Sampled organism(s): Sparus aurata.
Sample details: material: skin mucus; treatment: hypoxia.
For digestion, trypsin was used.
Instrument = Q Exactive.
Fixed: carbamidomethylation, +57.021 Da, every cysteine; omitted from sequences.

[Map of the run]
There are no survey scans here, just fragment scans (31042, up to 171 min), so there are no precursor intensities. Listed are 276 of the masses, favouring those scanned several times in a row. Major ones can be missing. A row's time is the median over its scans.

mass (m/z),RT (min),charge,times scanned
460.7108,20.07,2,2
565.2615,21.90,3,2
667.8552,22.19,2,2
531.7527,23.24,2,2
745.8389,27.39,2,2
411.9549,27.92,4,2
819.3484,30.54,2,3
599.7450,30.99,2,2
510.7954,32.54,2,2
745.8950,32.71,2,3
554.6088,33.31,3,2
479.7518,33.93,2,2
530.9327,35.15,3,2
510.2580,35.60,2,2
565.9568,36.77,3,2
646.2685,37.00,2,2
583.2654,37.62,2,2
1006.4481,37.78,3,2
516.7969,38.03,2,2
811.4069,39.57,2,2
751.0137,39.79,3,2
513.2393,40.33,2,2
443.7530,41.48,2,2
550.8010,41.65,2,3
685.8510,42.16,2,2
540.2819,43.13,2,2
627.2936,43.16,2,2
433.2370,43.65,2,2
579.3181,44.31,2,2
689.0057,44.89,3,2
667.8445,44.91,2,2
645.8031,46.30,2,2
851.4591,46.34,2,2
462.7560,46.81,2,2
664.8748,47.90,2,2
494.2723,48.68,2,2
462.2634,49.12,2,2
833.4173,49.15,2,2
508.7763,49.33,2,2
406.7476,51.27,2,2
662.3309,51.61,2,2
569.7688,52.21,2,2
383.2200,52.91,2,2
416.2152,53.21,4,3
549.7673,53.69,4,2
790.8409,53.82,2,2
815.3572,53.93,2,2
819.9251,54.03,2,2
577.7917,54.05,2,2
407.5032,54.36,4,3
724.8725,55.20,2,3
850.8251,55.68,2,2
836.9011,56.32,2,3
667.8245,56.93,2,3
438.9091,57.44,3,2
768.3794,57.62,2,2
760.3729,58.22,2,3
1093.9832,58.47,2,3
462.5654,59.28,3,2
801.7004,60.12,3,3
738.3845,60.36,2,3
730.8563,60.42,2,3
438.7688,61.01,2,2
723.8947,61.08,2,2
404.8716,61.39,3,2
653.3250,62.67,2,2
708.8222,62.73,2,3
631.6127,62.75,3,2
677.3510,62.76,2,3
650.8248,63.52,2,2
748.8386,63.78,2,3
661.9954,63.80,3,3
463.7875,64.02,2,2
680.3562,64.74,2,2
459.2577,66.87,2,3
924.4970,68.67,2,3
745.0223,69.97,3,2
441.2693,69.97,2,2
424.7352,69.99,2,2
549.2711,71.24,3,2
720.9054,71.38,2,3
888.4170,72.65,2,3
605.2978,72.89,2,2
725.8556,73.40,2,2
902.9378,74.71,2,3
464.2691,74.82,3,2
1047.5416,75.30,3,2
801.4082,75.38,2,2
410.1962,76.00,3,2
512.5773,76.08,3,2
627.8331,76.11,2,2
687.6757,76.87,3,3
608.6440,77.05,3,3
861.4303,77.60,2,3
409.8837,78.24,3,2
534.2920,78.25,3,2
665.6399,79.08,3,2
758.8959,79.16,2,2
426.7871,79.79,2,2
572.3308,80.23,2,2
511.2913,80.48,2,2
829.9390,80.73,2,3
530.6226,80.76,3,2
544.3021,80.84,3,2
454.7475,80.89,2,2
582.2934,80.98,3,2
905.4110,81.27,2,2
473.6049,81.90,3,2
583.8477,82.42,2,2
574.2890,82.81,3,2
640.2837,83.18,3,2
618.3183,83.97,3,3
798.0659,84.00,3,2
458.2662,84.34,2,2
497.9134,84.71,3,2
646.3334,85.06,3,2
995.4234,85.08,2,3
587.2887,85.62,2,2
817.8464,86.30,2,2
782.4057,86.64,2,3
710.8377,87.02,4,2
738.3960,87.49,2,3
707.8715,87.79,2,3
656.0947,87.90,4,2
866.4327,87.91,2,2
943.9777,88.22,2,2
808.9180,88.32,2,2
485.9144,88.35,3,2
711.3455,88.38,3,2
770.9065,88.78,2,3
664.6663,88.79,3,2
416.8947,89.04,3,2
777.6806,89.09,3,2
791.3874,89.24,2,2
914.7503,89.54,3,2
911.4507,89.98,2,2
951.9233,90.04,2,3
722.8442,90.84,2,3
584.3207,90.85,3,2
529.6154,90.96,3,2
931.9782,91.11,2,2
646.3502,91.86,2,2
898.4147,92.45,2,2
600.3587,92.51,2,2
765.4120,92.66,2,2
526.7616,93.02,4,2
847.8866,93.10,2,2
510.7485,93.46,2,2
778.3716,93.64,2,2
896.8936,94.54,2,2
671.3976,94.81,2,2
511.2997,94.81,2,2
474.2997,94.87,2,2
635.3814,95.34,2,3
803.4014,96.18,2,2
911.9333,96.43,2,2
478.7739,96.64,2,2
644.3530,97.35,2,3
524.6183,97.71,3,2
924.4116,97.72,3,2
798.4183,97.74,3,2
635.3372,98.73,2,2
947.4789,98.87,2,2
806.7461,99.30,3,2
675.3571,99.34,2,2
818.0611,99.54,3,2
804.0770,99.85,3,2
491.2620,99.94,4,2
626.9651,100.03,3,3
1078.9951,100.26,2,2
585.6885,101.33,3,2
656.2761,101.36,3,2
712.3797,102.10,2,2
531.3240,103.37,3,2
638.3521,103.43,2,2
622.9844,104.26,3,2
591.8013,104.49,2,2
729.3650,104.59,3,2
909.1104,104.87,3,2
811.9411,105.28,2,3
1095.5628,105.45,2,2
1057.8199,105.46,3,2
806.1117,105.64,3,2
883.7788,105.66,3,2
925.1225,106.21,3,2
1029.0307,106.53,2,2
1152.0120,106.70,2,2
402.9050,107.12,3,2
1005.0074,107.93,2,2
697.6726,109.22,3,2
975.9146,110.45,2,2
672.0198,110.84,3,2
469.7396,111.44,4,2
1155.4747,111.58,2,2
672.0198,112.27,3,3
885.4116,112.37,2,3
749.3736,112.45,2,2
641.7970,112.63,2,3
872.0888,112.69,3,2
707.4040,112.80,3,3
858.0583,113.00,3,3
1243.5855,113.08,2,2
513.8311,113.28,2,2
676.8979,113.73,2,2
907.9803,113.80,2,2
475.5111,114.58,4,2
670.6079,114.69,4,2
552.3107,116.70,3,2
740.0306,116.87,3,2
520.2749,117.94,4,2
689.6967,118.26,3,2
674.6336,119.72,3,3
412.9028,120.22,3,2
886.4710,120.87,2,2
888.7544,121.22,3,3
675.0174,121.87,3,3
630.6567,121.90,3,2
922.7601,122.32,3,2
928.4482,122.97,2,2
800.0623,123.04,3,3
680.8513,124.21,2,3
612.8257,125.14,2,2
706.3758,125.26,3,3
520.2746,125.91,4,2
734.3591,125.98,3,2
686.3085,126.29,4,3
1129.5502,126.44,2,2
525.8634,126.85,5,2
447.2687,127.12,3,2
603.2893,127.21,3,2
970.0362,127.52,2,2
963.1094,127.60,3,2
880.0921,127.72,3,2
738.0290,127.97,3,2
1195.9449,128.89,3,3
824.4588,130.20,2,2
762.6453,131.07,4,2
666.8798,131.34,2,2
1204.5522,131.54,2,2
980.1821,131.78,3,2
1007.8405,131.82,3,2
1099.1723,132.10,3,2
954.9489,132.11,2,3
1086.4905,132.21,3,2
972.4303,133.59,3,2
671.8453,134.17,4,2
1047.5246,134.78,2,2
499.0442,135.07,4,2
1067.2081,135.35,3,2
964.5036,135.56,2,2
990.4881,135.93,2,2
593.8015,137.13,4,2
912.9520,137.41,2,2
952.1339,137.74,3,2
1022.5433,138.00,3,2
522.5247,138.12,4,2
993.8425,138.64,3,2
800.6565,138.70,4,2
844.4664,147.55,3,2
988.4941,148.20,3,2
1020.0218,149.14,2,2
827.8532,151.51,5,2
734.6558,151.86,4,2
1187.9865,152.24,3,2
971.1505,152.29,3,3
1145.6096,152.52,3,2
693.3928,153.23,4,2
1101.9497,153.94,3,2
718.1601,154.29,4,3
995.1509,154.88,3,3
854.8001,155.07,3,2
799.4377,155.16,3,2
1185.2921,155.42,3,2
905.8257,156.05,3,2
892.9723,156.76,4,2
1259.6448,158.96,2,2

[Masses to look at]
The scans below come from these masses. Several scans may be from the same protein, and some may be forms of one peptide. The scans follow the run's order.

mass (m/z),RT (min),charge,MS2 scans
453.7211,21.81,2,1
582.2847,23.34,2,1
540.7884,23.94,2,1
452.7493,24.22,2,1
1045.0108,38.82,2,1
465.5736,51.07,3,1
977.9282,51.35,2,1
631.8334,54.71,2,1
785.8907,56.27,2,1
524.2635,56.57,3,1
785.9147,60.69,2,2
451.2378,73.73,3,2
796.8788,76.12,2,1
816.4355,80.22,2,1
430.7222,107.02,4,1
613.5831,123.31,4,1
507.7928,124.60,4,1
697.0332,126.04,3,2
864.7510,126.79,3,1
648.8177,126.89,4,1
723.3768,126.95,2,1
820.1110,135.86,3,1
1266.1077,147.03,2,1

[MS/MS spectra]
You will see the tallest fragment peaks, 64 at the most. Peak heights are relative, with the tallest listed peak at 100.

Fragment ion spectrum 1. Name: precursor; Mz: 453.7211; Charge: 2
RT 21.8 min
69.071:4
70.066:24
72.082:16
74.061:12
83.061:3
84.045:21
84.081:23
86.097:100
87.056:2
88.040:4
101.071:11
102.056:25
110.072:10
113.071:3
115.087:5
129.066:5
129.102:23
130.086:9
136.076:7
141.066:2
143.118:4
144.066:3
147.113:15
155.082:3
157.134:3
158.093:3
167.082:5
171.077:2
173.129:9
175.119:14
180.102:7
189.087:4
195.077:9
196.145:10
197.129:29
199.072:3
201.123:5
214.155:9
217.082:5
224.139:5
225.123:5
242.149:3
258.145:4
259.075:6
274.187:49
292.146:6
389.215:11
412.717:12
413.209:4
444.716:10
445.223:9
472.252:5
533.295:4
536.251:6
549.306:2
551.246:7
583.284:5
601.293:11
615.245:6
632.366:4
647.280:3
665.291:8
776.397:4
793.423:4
Peak labels:
immonium V 72.082
immonium E-H2O 84.045
immonium L/I 86.097
immonium D 88.040
a1 101.071
immonium E 102.056
y1-NH3 158.093
y1 175.119
a2 214.155
b2-H2O 224.139
b2-NH3 225.123
b2 242.149
y2 274.187
y3 389.215
precursor-H2O²⁺ 444.716
y4-CH4SO 472.252
y4 536.251
y5-CH4SO 601.293
b5-H2O 615.245
y5-H2O 647.280
y5 665.291
Call: QLEM[+15.9949]DVR
Estimated confidence: 99%
Other possibilities: none found

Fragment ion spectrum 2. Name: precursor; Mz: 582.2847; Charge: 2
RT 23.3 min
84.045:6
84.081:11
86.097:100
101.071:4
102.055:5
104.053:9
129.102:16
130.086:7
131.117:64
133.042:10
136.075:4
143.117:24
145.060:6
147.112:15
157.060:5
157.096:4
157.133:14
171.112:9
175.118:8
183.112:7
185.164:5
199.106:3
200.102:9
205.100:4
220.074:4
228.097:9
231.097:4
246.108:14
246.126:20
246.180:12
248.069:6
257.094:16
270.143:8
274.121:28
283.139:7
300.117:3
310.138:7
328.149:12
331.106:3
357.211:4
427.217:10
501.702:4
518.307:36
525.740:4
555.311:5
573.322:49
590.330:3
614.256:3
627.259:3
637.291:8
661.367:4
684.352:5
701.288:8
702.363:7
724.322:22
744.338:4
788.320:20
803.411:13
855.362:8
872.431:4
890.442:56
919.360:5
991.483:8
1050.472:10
Peak labels:
immonium E-H2O 84.045
immonium K-NH3 84.081
immonium L/I 86.097
immonium E 102.055
y1-H2O 129.102
y1-NH3 130.086
immonium C(cam) 133.042
y1 147.112
int PT-CO 171.112
int PT 199.106
int CS-CO 220.074
int TE 231.097
a2 246.126
y2 246.180
int CS 248.069
b2 274.121
int TEP-H2O 310.138
int TEP 328.149
y3-H2O 357.211
int PTEV 427.217
y9²⁺ 525.740
y5-H2O 555.311
y5 573.322
y6-H2O 684.352
y6 702.363
y7 803.411
y8-H2O 872.431
y8 890.442
y9 1050.472
Call: LCSTEPTEVK
Estimated confidence: 99%
Other possibilities: none found
Another precursor seems to contribute: SGTMSSYEM[+15.9949]R [z=2] - b2 145.060, y1 175.118, b3 246.108, y4 614.256, y5 701.288, y6 788.320, y7 919.360

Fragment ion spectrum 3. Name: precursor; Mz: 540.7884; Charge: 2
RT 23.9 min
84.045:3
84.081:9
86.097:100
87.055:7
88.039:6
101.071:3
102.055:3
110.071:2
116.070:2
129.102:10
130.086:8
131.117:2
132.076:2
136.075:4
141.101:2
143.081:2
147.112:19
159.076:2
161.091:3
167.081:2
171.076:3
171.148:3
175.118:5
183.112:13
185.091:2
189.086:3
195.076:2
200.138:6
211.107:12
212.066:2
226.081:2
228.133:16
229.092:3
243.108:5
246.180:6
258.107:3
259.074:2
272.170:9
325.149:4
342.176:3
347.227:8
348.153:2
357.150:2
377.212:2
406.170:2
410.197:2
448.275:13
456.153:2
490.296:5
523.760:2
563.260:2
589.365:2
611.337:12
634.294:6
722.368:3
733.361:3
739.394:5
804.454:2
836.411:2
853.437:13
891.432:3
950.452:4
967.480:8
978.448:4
Peak labels:
immonium Q-NH3 84.045
immonium K-NH3 84.081
immonium L/I 86.097
immonium N 87.055
immonium Q 101.071
y1-H2O 129.102
y1-NH3 130.086
immonium Y 136.075
y1 147.112
a2 200.138
b2-NH3 211.107
b2 228.133
int NN 229.092
int NQ 243.108
y2 246.180
b3-NH3 325.149
b3 342.176
y3 347.227
int NNQ 357.150
int NQY 406.170
y4 448.275
y5 611.337
y6-NH3 722.368
y6 739.394
y7-NH3 836.411
y7 853.437
y8-NH3 950.452
y8 967.480
Call: LNNQYTTVK
Estimated confidence: 99%
Other possibilities: none found

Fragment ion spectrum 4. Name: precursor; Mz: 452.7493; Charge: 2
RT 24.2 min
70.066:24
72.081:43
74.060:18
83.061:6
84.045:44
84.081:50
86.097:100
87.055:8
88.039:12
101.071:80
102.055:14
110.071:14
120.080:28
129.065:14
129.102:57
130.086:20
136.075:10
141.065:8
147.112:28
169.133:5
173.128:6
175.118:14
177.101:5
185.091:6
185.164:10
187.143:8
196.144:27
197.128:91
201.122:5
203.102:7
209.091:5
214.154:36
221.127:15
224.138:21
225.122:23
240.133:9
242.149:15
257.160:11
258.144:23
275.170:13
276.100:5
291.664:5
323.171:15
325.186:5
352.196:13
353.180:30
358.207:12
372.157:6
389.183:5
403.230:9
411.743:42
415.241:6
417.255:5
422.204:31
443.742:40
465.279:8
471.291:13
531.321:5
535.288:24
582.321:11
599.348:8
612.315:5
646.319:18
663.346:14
Peak labels:
immonium Q-NH3 84.045
immonium K-NH3 84.081
immonium L/I 86.097
a1 101.071
y1-H2O 129.102
y1-NH3 130.086
y1 147.112
a2 214.154
b2-H2O 224.138
b2-NH3 225.122
b2 242.149
y2-H2O 257.160
y2-NH3 258.144
y2 275.170
int M[+15.9949]Q 276.100
b3-H2O 352.196
b3-NH3 353.180
y3-CH4SO 358.207
int QLM[+15.9949] 389.183
y3 422.204
precursor-H2O²⁺ 443.742
b4-H2O 465.279
y4-CH4SO 471.291
y4 535.288
y5-CH4SO 599.348
b5-H2O 612.315
y5-NH3 646.319
y5 663.346
Call: QLQLM[+15.9949]QK
Estimated confidence: 99%
Other possibilities: none found

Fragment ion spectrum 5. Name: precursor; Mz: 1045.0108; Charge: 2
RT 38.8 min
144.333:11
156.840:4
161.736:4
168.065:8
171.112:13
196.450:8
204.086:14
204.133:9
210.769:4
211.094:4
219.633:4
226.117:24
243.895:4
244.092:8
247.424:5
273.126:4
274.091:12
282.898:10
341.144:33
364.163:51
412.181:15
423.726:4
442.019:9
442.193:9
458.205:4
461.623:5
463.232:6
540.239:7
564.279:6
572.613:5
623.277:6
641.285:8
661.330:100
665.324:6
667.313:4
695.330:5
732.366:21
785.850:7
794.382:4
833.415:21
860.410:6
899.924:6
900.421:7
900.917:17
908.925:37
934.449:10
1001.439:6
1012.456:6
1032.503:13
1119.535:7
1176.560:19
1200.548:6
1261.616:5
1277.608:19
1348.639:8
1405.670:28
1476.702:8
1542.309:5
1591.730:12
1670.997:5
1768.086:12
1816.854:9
Peak labels:
b2 171.112
y2 204.133
int PQ 226.117
int QD 244.092
int PQD 341.144
y3 364.163
int PQDA 412.181
int TPQD 442.193
int PTVC 458.205
y4 463.232
int PQDAGA 540.239
y5 564.279
y6 661.330
b7-H2O 665.324
y7 732.366
y8 833.415
y19-H2O²⁺ 899.924
y19-H2O²⁺ iso1 900.421
y19²⁺ 908.925
y10 1032.503
y11 1119.535
y12 1176.560
y13 1277.608
y14 1348.639
y15 1405.670
y16 1476.702
y17 1591.730
y19 1816.854
Call: VATPQDAGATGSAQTAPTVCGK selected as M+1
Estimated confidence: 90%
Other possibilities: none found

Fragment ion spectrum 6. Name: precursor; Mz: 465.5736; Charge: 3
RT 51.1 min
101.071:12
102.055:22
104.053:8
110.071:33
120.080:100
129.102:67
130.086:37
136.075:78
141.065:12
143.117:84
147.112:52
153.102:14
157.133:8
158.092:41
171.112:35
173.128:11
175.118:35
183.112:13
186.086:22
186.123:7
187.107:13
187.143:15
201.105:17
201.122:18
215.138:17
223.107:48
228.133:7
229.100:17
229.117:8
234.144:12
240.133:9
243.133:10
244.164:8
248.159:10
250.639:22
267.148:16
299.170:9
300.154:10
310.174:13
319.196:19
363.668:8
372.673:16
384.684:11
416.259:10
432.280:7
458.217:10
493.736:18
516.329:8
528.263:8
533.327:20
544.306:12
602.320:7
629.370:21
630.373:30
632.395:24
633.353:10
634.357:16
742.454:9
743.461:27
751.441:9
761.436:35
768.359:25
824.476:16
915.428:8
Peak labels:
immonium E 102.055
immonium H 110.071
immonium F 120.080
y1-H2O 129.102
y1-NH3 130.086
immonium Y 136.075
y1 147.112
y2 310.174
b6-H2O²⁺ 363.668
b6²⁺ 372.673
b8²⁺ 493.736
b4 528.263
y5-H2O 633.353
Call: SRFHSEIEVYK
Estimated confidence: 99%
Other possibilities: none found
Another precursor seems to contribute: NALNVLQR [z=2] - y1 175.118, b2 186.086, b3 299.170, y3 416.259, y5 629.370, y6 742.454

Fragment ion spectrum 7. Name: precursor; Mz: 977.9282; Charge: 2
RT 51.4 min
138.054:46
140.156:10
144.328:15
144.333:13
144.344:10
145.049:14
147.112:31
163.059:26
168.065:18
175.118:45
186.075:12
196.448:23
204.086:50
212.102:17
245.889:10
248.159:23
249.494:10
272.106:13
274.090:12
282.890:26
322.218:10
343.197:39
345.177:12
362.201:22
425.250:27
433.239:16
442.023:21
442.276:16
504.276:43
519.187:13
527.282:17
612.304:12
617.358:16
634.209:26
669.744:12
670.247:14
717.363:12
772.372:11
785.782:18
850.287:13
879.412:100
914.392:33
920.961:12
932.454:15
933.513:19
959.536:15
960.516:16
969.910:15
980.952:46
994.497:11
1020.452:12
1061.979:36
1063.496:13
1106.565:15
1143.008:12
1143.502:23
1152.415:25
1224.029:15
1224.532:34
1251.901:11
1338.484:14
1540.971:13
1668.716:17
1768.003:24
Peak labels:
y1 147.112
y2 248.159
b2-NH3 272.106
y3-NH3 345.177
y3 362.201
y4 433.239
y5 504.276
b4 519.187
y6 617.358
b5 634.209
b11²⁺ 669.744
b11²⁺ iso1 670.247
b7 850.287
b10 1152.415
b11 1338.484
Call: KCDDDSETSNWIAANTK
Estimated confidence: 99%
Other possibilities: none found

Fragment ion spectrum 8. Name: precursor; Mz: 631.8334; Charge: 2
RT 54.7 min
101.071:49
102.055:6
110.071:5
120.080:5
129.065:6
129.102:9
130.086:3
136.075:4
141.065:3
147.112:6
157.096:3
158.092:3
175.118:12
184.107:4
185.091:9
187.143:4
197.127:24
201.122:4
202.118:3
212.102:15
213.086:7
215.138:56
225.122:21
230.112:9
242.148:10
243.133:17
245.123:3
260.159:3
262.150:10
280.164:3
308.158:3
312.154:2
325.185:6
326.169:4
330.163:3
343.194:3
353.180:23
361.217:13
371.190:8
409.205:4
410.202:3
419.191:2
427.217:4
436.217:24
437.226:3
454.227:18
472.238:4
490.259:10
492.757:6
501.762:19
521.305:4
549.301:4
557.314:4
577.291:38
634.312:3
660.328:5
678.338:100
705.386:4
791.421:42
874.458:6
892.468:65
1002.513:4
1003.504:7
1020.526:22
Peak labels:
immonium Q 101.071
a1 102.055
y1-NH3 158.092
y1 175.118
int QT-CO 202.118
int QT-H2O 212.102
a2 215.138
b2-H2O 225.122
int QT 230.112
int LQ 242.148
b2 243.133
y2-NH3 245.123
y2 262.150
a3 343.194
b3-H2O 353.180
y3 361.217
b3 371.190
b4-H2O 454.227
b4 472.238
y4 490.259
y9-H2O²⁺ 501.762
y5 577.291
y6-H2O 660.328
y6 678.338
y7 791.421
y8-H2O 874.458
y8 892.468
y9-H2O 1002.513
y9-NH3 1003.504
y9 1020.526
Call: ELQTLTSEVSR
Estimated confidence: 99%
Other possibilities: none found

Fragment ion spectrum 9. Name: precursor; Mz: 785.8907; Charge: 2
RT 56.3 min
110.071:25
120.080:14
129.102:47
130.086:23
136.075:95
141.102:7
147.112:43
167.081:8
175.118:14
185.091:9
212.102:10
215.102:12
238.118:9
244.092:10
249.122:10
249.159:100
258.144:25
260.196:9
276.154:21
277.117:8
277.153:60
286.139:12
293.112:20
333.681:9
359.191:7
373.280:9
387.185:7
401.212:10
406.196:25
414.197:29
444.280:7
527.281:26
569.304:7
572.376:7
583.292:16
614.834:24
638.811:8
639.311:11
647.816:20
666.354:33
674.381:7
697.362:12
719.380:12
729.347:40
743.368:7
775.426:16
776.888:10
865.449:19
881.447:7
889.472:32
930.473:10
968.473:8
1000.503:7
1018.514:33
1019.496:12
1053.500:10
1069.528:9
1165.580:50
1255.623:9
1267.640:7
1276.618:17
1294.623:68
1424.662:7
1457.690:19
Peak labels:
immonium F 120.080
y1-H2O 129.102
y1-NH3 130.086
immonium Y 136.075
y1 147.112
int EN 244.092
int EF-CO 249.122
a2 249.159
y2-H2O 258.144
y2 276.154
int EF 277.117
b2 277.153
int YE 293.112
y3-H2O 387.185
b3 406.196
y9²⁺ 583.292
y10-H2O²⁺ 638.811
b10-H2O²⁺ 639.311
y10²⁺ 647.816
y5 674.381
y11²⁺ 729.347
y6 775.426
precursor-H2O²⁺ 776.888
y7 889.472
y8-H2O 1000.503
y8 1018.514
b8 1053.500
y9 1165.580
y10-H2O 1276.618
y10 1294.623
b11 1424.662
y11 1457.690
Call: IYEFENTRIEEK
Estimated confidence: 99%
Other possibilities: none found

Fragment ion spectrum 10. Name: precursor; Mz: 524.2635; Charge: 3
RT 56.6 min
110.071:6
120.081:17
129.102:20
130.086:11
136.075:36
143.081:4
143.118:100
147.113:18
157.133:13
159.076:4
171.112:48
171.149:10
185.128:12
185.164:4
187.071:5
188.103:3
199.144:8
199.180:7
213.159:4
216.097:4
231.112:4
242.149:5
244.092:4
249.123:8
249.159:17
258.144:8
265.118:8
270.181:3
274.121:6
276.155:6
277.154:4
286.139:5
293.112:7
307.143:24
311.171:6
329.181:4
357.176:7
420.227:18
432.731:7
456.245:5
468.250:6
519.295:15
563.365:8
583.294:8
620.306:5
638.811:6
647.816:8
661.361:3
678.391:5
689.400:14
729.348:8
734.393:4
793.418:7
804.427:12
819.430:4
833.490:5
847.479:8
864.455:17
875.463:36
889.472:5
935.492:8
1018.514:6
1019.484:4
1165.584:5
The same neutral mass as scan 9, at another charge and at about the same time. The peaks in common include scan 9's y1, y2, y7, y8, y9, y9²⁺, y10²⁺ and y11²⁺.
Peak labels:
immonium F 120.081
y1-H2O 129.102
y1-NH3 130.086
immonium Y 136.075
y1 147.113
a2 249.159
y2-H2O 258.144
y2 276.155
b2 277.154
y5-NH3²⁺ 329.181
y9²⁺ 583.294
y10-H2O²⁺ 638.811
y10²⁺ 647.816
y11²⁺ 729.348
y7 889.472
y8 1018.514
y9 1165.584
Call: IYEFENTRIEEK
Estimated confidence: 99%
Other possibilities: none found
Another precursor seems to contribute: AVADGIVLCK [z=2] - b2 171.112, b3 242.149, y2 307.143, b4 357.176, y3 420.227, y4 519.295, y6 689.400, y7 804.427, y8 875.463

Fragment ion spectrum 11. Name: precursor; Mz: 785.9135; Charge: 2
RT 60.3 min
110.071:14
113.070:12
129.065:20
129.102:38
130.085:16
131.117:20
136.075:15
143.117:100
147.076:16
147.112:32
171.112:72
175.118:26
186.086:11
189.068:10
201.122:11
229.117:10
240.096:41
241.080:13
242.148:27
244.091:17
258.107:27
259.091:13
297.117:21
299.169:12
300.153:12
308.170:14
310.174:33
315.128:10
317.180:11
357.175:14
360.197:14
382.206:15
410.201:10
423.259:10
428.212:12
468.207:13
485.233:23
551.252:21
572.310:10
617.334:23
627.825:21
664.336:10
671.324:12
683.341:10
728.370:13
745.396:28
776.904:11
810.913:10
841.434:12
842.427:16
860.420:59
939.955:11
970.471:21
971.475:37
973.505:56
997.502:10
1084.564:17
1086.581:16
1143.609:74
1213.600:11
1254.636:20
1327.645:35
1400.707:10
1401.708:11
Peak labels:
immonium H 110.071
y1-H2O 129.102
y1-NH3 130.085
immonium Y 136.075
a2 143.117
y1 147.112
b2 171.112
int QG 186.086
int VE-CO 201.122
int VE 229.117
int EQ-H2O 240.096
int DQ 244.091
int EQ 258.107
int EQG-H2O 297.117
int QGL 299.169
b3 300.153
int GHL 308.170
y2 310.174
int EQG 315.128
int VEQ 357.175
b4-H2O 410.201
y3 423.259
b4 428.212
b5-NH3 468.207
b5 485.233
y10²⁺ 572.310
y5 617.334
y11-NH3²⁺ 627.825
y6-NH3 728.370
y6 745.396
precursor-H2O²⁺ 776.904
y7 860.420
y8 973.505
y9 1086.581
y10 1143.609
y11-NH3 1254.636
y12 1400.707
y12 iso1 1401.708
Call: AVEQGLIDQGHLYK
Estimated confidence: 99%
Other possibilities: none found

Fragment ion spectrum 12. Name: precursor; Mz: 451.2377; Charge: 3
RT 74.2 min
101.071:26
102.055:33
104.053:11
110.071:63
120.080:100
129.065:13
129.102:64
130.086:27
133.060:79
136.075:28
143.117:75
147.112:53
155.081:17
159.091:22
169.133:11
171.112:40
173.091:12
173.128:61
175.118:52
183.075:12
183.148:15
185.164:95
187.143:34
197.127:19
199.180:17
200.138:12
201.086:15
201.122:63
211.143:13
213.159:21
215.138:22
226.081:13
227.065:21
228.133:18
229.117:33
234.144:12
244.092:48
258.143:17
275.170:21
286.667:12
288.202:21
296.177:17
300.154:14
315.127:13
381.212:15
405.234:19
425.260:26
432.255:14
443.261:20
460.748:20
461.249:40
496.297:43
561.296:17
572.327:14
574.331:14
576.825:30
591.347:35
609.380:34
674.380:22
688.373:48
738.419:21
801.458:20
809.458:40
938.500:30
Peak labels:
immonium Q 101.071
immonium E 102.055
immonium H 110.071
y1 175.118
b2-H2O 226.081
b2-NH3 227.065
b2 244.092
y2 288.202
int AVE 300.154
b3 315.127
y7²⁺ 405.234
y3 425.260
y8-H2O²⁺ 460.748
y4 496.297
y5 609.380
y6 738.419
y7 809.458
y8 938.500
Call: DQAVEAELAHLR
Estimated confidence: 99%
Other possibilities: none found

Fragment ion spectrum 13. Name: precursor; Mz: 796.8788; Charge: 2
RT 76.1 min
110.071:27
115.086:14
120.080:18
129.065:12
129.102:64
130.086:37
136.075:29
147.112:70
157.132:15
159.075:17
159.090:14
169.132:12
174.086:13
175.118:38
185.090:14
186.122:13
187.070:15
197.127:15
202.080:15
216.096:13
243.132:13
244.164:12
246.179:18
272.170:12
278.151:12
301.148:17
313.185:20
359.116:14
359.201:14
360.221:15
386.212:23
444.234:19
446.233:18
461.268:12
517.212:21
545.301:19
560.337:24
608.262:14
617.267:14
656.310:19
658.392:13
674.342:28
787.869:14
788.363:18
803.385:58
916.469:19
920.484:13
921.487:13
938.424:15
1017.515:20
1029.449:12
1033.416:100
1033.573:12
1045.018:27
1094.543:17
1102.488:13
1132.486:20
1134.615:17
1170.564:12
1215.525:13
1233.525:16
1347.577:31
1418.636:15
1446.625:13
Peak labels:
y1-H2O 129.102
y1-NH3 130.086
y1 147.112
immonium W 159.090
y2 246.179
y3 360.221
b3 444.234
y4 461.268
b8²⁺ 517.212
y5 560.337
b10-H2O²⁺ 608.262
b10²⁺ 617.267
b5 656.310
precursor-H2O²⁺ 787.869
precursor-NH3²⁺ 788.363
b8 1033.416
b9 1132.486
b10-H2O 1215.525
b10 1233.525
b11 1347.577
a12 1418.636
b12 1446.625
Call: WTRPDMMDVTNVK
Estimated confidence: 99%
Other possibilities: none found
Another precursor seems to contribute: NSVTSRPLEGETTTLEEVSSPR [z=3] - y1 175.118, b2 202.080, y2 272.170, b3 301.148, y3 359.201, y4 446.233, y5 545.301, y6 674.342, y7 803.385, y8 916.469, y9 1017.515, b11 1170.564

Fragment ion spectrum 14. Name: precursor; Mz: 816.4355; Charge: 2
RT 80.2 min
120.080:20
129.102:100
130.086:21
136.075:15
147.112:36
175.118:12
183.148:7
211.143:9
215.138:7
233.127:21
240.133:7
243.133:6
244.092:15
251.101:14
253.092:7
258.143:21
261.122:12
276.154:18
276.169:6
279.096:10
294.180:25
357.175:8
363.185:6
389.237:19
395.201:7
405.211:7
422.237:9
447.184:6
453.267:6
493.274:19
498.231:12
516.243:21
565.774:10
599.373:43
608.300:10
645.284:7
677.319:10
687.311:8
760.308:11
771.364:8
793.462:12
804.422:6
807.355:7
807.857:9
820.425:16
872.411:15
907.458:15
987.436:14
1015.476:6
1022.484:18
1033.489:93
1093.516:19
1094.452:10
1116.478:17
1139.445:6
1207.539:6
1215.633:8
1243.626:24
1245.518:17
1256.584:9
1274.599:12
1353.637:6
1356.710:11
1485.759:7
Peak labels:
y1-H2O 129.102
y1-NH3 130.086
immonium Y 136.075
y1 147.112
a2 215.138
b2 243.133
y2-H2O 258.143
y2 276.154
y3 389.237
int PLLE 453.267
b9²⁺ 565.774
y5 599.373
b6 804.422
b8-H2O 1015.476
b8 1033.489
a10 1215.633
b10 1243.626
b11 1356.710
b12 1485.759
Call: ELIRYENDPLLEK
Estimated confidence: 99%
Other possibilities: none found

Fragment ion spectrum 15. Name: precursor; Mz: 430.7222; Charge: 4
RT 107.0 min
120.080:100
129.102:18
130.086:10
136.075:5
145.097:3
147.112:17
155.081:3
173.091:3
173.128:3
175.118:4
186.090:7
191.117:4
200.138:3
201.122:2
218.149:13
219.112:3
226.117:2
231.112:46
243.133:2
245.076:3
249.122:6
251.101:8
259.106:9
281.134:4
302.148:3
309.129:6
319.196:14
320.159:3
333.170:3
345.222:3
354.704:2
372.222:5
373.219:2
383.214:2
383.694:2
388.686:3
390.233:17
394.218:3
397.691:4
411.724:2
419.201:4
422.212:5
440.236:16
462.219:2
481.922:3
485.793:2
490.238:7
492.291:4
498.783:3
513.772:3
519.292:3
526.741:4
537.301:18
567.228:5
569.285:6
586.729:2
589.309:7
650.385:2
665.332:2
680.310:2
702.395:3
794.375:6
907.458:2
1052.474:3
Peak labels:
immonium F 120.080
y1-H2O 129.102
y1-NH3 130.086
int AT-CO 145.097
y1 147.112
int AT-H2O 155.081
int AT 173.091
int FA-CO 191.117
y2-H2O 200.138
y2-NH3 201.122
y2 218.149
int FA 219.112
int EI 243.133
int DE 245.076
a2 249.122
b2-H2O 259.106
int FAT-H2O 302.148
int GGGH 309.129
y3 319.196
int FAT 320.159
y4-H2O 372.222
y4 390.233
b9-H2O²⁺ 462.219
y14³⁺ 481.922
y5-H2O 519.292
b10-H2O²⁺ 526.741
y5 537.301
b6-H2O 567.228
y6 650.385
b7-H2O 680.310
b10-H2O 1052.474
Call: EFGGGHIKDEIFATAK
Estimated confidence: 90%
Other possibilities: none found

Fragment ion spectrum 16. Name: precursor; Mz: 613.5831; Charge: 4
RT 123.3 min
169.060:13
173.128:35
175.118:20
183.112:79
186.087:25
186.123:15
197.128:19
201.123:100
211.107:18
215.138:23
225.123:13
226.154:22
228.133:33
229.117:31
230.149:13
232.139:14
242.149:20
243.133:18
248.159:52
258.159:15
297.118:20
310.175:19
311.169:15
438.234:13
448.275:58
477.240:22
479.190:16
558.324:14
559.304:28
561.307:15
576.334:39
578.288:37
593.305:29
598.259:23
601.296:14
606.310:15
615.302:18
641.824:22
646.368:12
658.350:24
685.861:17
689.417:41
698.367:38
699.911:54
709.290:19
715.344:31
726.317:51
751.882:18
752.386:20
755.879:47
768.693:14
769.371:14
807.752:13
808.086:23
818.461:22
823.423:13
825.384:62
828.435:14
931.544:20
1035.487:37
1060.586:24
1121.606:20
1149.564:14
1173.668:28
Peak labels:
a2 201.123
b2-H2O 211.107
b2 229.117
y2-H2O 230.149
y2 248.159
b3-H2O 310.175
b4-H2O 438.234
y4 448.275
y5-H2O 558.324
y5-NH3 559.304
y5 576.334
int YYRD 598.259
b5-H2O 601.296
y6 689.417
y12²⁺ 699.911
b12-H2O²⁺ 751.882
b12-H2O²⁺ iso1 752.386
y7 818.461
y8 931.544
b8-H2O 1035.487
y9 1060.586
y10 1173.668
Call: EVVQYYRDPKLELELQSLTK
Estimated confidence: 99%
Other possibilities: none found

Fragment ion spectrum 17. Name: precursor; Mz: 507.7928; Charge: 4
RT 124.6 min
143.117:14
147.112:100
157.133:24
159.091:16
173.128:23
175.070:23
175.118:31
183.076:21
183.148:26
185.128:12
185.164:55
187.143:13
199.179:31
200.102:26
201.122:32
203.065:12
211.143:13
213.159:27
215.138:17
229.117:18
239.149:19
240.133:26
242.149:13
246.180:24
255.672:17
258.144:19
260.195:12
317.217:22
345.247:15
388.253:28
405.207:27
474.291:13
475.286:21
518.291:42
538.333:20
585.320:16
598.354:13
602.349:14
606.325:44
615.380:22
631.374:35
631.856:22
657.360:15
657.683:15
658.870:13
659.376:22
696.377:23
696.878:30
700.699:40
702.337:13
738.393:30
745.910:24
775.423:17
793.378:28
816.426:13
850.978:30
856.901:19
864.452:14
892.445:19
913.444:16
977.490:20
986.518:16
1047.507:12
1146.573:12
Peak labels:
y1 147.112
y3²⁺ 173.128
b2-NH3 183.076
b2 200.102
y2 246.180
y3 345.247
y4 474.291
b5 538.333
y5-NH3 585.320
y5 602.349
y10²⁺ 631.856
b11²⁺ 657.360
y11²⁺ 696.377
y11²⁺ iso1 696.878
y12²⁺ 745.910
y14²⁺ 850.978
Call: AQKPIVEYREVIQEVVK
Estimated confidence: 99%
Other possibilities: none found

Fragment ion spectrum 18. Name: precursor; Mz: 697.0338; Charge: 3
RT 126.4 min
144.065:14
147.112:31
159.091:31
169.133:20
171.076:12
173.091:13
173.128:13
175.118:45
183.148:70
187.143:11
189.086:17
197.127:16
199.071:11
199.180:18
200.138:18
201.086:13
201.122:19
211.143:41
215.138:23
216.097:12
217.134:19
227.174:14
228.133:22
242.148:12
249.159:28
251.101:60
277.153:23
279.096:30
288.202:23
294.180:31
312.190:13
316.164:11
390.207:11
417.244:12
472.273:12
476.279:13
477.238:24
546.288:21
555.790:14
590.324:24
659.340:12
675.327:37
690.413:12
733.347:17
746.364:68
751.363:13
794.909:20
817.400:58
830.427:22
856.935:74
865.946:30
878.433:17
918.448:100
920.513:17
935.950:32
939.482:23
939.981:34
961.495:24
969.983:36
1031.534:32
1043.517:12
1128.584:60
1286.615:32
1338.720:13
Peak labels:
y1 175.118
a2 249.159
b2 277.153
y2 288.202
int PLT-H2O 294.180
int PLT 312.190
y3 417.244
y4 546.288
y10-H2O²⁺ 555.790
y5 675.327
b7-H2O 733.347
y6 746.364
b7 751.363
y7 817.400
y8 918.448
b9 961.495
y9 1031.534
y10 1128.584
y12 1338.720
Call: YLTSQSAPLPLTAAEEELR
Estimated confidence: 99%
Other possibilities: none found

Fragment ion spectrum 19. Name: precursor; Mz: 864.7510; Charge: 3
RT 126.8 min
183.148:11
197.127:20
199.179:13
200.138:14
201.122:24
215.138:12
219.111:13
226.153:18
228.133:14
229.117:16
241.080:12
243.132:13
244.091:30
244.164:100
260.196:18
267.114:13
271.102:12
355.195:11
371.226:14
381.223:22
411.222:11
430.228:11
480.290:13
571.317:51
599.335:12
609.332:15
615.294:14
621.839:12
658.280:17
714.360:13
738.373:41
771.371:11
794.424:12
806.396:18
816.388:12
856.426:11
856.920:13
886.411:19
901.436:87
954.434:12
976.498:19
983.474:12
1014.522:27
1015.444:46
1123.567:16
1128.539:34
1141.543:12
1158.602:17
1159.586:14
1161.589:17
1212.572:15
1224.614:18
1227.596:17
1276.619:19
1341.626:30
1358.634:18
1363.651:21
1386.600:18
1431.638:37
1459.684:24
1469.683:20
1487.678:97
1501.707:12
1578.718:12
Peak labels:
int LT-H2O 197.127
int ID-CO 201.122
int LT 215.138
y2-H2O 226.153
int ID 229.117
int LE 243.132
y2 244.164
b3 371.226
y3 381.223
y4 480.290
b5 599.335
y5 609.332
b11²⁺ 615.294
b6 714.360
y6 738.373
b8 886.411
y7 901.436
y8 1014.522
b9 1015.444
b10 1128.539
y9 1161.589
y10 1276.619
y11 1363.651
b13 1431.638
b14 1578.718
Call: KLEIDN[+0.9840]GDELTSDFLYEEVHPK
Estimated confidence: 98%
Other possibilities: none found

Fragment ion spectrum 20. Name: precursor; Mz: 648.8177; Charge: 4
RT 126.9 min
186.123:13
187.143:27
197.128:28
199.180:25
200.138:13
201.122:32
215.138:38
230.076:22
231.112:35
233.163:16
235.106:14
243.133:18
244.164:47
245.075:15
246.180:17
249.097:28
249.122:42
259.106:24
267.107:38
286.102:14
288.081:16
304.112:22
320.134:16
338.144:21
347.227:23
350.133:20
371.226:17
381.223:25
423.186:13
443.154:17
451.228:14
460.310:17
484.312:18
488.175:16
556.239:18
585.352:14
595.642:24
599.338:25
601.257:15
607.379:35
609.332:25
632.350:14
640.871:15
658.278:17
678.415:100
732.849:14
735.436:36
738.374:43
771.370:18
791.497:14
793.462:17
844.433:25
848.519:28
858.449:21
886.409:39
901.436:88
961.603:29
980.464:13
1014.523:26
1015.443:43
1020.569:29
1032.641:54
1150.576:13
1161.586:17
Same neutral mass as scan 19, at another charge and at about the same time. The peaks in common include scan 19's b9, y2, y3, y5, y6, y7, y8 and y9.
Peak labels:
y2 244.164
int TSD-H2O 286.102
int DN[+0.9840]G 288.081
int TSD 304.112
int SDF 350.133
b3 371.226
y3 381.223
y7²⁺ 451.228
b4 484.312
b5 599.338
y5 609.332
y12²⁺ 732.849
y6 738.374
b8 886.409
y7 901.436
y8 1014.523
b9 1015.443
y9 1161.586
Call: KLEIDN[+0.9840]GDELTSDFLYEEVHPK
Estimated confidence: 95%
Other possibilities: none found

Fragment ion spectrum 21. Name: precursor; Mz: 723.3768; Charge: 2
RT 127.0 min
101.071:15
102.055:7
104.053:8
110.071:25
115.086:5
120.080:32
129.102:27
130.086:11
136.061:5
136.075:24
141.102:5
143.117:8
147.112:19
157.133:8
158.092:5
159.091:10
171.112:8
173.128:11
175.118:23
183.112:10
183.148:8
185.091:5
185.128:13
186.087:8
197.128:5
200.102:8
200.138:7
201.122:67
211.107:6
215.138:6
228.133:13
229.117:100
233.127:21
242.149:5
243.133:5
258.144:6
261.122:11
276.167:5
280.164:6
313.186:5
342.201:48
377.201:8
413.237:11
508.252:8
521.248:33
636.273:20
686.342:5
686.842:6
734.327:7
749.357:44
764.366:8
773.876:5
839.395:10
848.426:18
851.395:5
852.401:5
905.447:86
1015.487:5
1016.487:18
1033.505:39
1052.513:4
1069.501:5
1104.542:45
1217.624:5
Peak labels:
immonium Q 101.071
immonium M 104.053
int LA-CO 157.133
y1-NH3 158.092
y1 175.118
int LA 185.128
int QG 186.087
int AQ 200.102
a2 201.122
b2-H2O 211.107
b2 229.117
y2 276.167
int LAQ 313.186
b3 342.201
b4 413.237
y9-H2O²⁺ 508.252
y4 521.248
y5 636.273
y6 749.357
y7 848.426
y8 905.447
y9-H2O 1015.487
y9-NH3 1016.487
y9 1033.505
y10 1104.542
y11 1217.624
Call: DLLAQGVLDNMTR
Estimated confidence: 99%
Other possibilities: none found

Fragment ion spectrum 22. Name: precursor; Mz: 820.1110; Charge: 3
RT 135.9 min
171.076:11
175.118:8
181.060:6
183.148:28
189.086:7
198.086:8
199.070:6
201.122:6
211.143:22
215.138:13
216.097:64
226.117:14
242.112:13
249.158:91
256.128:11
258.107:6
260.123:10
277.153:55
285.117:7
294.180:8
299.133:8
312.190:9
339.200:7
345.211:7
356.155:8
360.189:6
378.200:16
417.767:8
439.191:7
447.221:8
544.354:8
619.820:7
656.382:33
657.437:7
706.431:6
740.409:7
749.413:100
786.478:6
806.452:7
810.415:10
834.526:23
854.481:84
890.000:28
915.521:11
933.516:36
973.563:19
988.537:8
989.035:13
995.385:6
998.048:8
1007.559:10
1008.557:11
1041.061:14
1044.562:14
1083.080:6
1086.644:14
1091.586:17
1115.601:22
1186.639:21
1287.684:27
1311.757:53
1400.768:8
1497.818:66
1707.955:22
Against scan 18, this peptide measures about 369.23 Da heavier. Recurring here: that scan's b2. Shifted by that mass: that scan's y1 to 544.354 (y4 here), y2 to 657.437 (y5 here), y3 to 786.478 (y6 here), y4 to 915.521 (y7 here), y5 to 1044.562 (y8 here).
Peak labels:
int TS-H2O 171.076
int PL-CO 183.148
int TS 189.086
int SQ-H2O 198.086
int PL 211.143
int LT 215.138
int SQ 216.097
a2 249.158
int SAP 256.128
b2 277.153
int PLT-H2O 294.180
int PLT 312.190
b3-H2O 360.189
b3 378.200
b4-H2O 447.221
y4 544.354
y5 657.437
y13-H2O²⁺ 740.409
y13²⁺ 749.413
y6 786.478
y15²⁺ 854.481
y16²⁺ 890.000
y7 915.521
y17²⁺ 933.516
y18-H2O²⁺ 988.537
y18-NH3²⁺ 989.035
y19²⁺ 1041.061
y8 1044.562
y20-NH3²⁺ 1083.080
y20²⁺ 1091.586
y9 1115.601
y10 1186.639
y11 1287.684
y12 1400.768
y13 1497.818
y15 1707.955
Call: YLTSQSAPLPLTAAEEELRQIK
Estimated confidence: 99%
Other possibilities: none found

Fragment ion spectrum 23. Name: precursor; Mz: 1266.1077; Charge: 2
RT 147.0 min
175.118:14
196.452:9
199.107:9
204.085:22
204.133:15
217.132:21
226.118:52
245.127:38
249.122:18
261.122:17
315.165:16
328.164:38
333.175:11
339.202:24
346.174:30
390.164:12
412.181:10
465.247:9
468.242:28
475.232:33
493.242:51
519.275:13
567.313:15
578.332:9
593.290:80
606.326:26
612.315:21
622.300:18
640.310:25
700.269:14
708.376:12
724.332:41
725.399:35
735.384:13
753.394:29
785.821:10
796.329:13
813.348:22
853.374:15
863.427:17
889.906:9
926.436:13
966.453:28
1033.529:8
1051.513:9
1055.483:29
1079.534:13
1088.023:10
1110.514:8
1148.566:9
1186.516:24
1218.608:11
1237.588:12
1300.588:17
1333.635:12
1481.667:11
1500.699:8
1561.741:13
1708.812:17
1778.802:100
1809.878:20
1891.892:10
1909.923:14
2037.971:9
Peak labels:
y2 204.133
a2 217.132
b2 245.127
int FT 249.122
int PY 261.122
y3-H2O 315.165
int PFT-H2O 328.164
y3 333.175
int PFT 346.174
int PYE 390.164
int PEAN 412.181
a4 465.247
b4-H2O 475.232
b4 493.242
y5 593.290
int PFTFI 606.326
a5 612.315
b5-H2O 622.300
b5 640.310
int PEANCQ 700.269
y6 724.332
a6 725.399
b6-H2O 735.384
b6 753.394
y7 853.374
y15²⁺ 889.906
y8 966.453
y9 1079.534
y12 1481.667
y15 1778.802
y16 1891.892
Call: FPFTFIPEANCQILEMPYEGK
Estimated confidence: 95%
Other possibilities: none found

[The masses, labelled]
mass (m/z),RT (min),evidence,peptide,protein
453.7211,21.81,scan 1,QLEM[+15.9949]DVR,Envoplakin-like (A0A671TZM8)
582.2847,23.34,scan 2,LCSTEPTEVK,TWF1
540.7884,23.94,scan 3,LNNQYTTVK,Envoplakin-like (A0A671TZM8)
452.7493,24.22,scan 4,QLQLM[+15.9949]QK,Envoplakin-like (A0A671TZM8)
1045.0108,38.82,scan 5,VATPQDAGATGSAQTAPTVCGK selected as M+1,RANBP2
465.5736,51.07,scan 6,SRFHSEIEVYK,Envoplakin-like (A0A671TZM8)
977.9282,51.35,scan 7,KCDDDSETSNWIAANTK,ARIH1
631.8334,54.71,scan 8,ELQTLTSEVSR,Envoplakin-like (A0A671TZM8)
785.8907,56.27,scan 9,IYEFENTRIEEK,Envoplakin-like (A0A671TZM8)
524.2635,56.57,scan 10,IYEFENTRIEEK,Envoplakin-like (A0A671TZM8)
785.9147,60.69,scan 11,AVEQGLIDQGHLYK,Envoplakin-like (A0A671TZM8)
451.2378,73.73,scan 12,DQAVEAELAHLR,Envoplakin-like (A0A671TZM8)
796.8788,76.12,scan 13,WTRPDMMDVTNVK,Leukocyte elastase inhibitor (A0A671Z3M0)
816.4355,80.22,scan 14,ELIRYENDPLLEK,Envoplakin-like (A0A671TZM8)
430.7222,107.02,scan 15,EFGGGHIKDEIFATAK,TWF1
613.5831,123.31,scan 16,EVVQYYRDPKLELELQSLTK,Envoplakin-like (A0A671TZM8)
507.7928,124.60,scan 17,AQKPIVEYREVIQEVVK,Envoplakin-like (A0A671TZM8)
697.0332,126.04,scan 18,YLTSQSAPLPLTAAEEELR,TWF1
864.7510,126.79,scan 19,KLEIDN[+0.9840]GDELTSDFLYEEVHPK,TWF1
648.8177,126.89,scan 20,KLEIDN[+0.9840]GDELTSDFLYEEVHPK,TWF1
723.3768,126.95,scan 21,DLLAQGVLDNMTR,Leukocyte elastase inhibitor (A0A671Z3M0)
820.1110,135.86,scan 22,YLTSQSAPLPLTAAEEELRQIK,TWF1
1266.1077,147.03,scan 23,FPFTFIPEANCQILEMPYEGK,Leukocyte elastase inhibitor (A0A671Z3M0)

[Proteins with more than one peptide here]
- Scans 1, 3, 4, 6, 8, 9, 10, 11, 12, 14, 16 and 17: 11 peptides of Envoplakin-like (LOC115575925, A0A671TZM8). These scans cover residues 348-354, 401-409, 639-658, 668-678, 922-938, 948-958, 995-1007, 1083-1089, 1125-1136, 1206-1217 and 1555-1568 of its 1709 residues.
- Scans 2, 15, 18, 19, 20 and 22: 5 peptides of Twinfilin-1 (TWF1, A0A671YCK4). These scans cover residues 112-127, 138-159, 215-224 and 295-316 of its 350 residues.
- Scans 13, 21 and 23: 3 peptides of Leukocyte elastase inhibitor (LOC115569725, A0A671Z3M0). These scans cover residues 150-162, 208-228 and 262-274 of its 388 residues.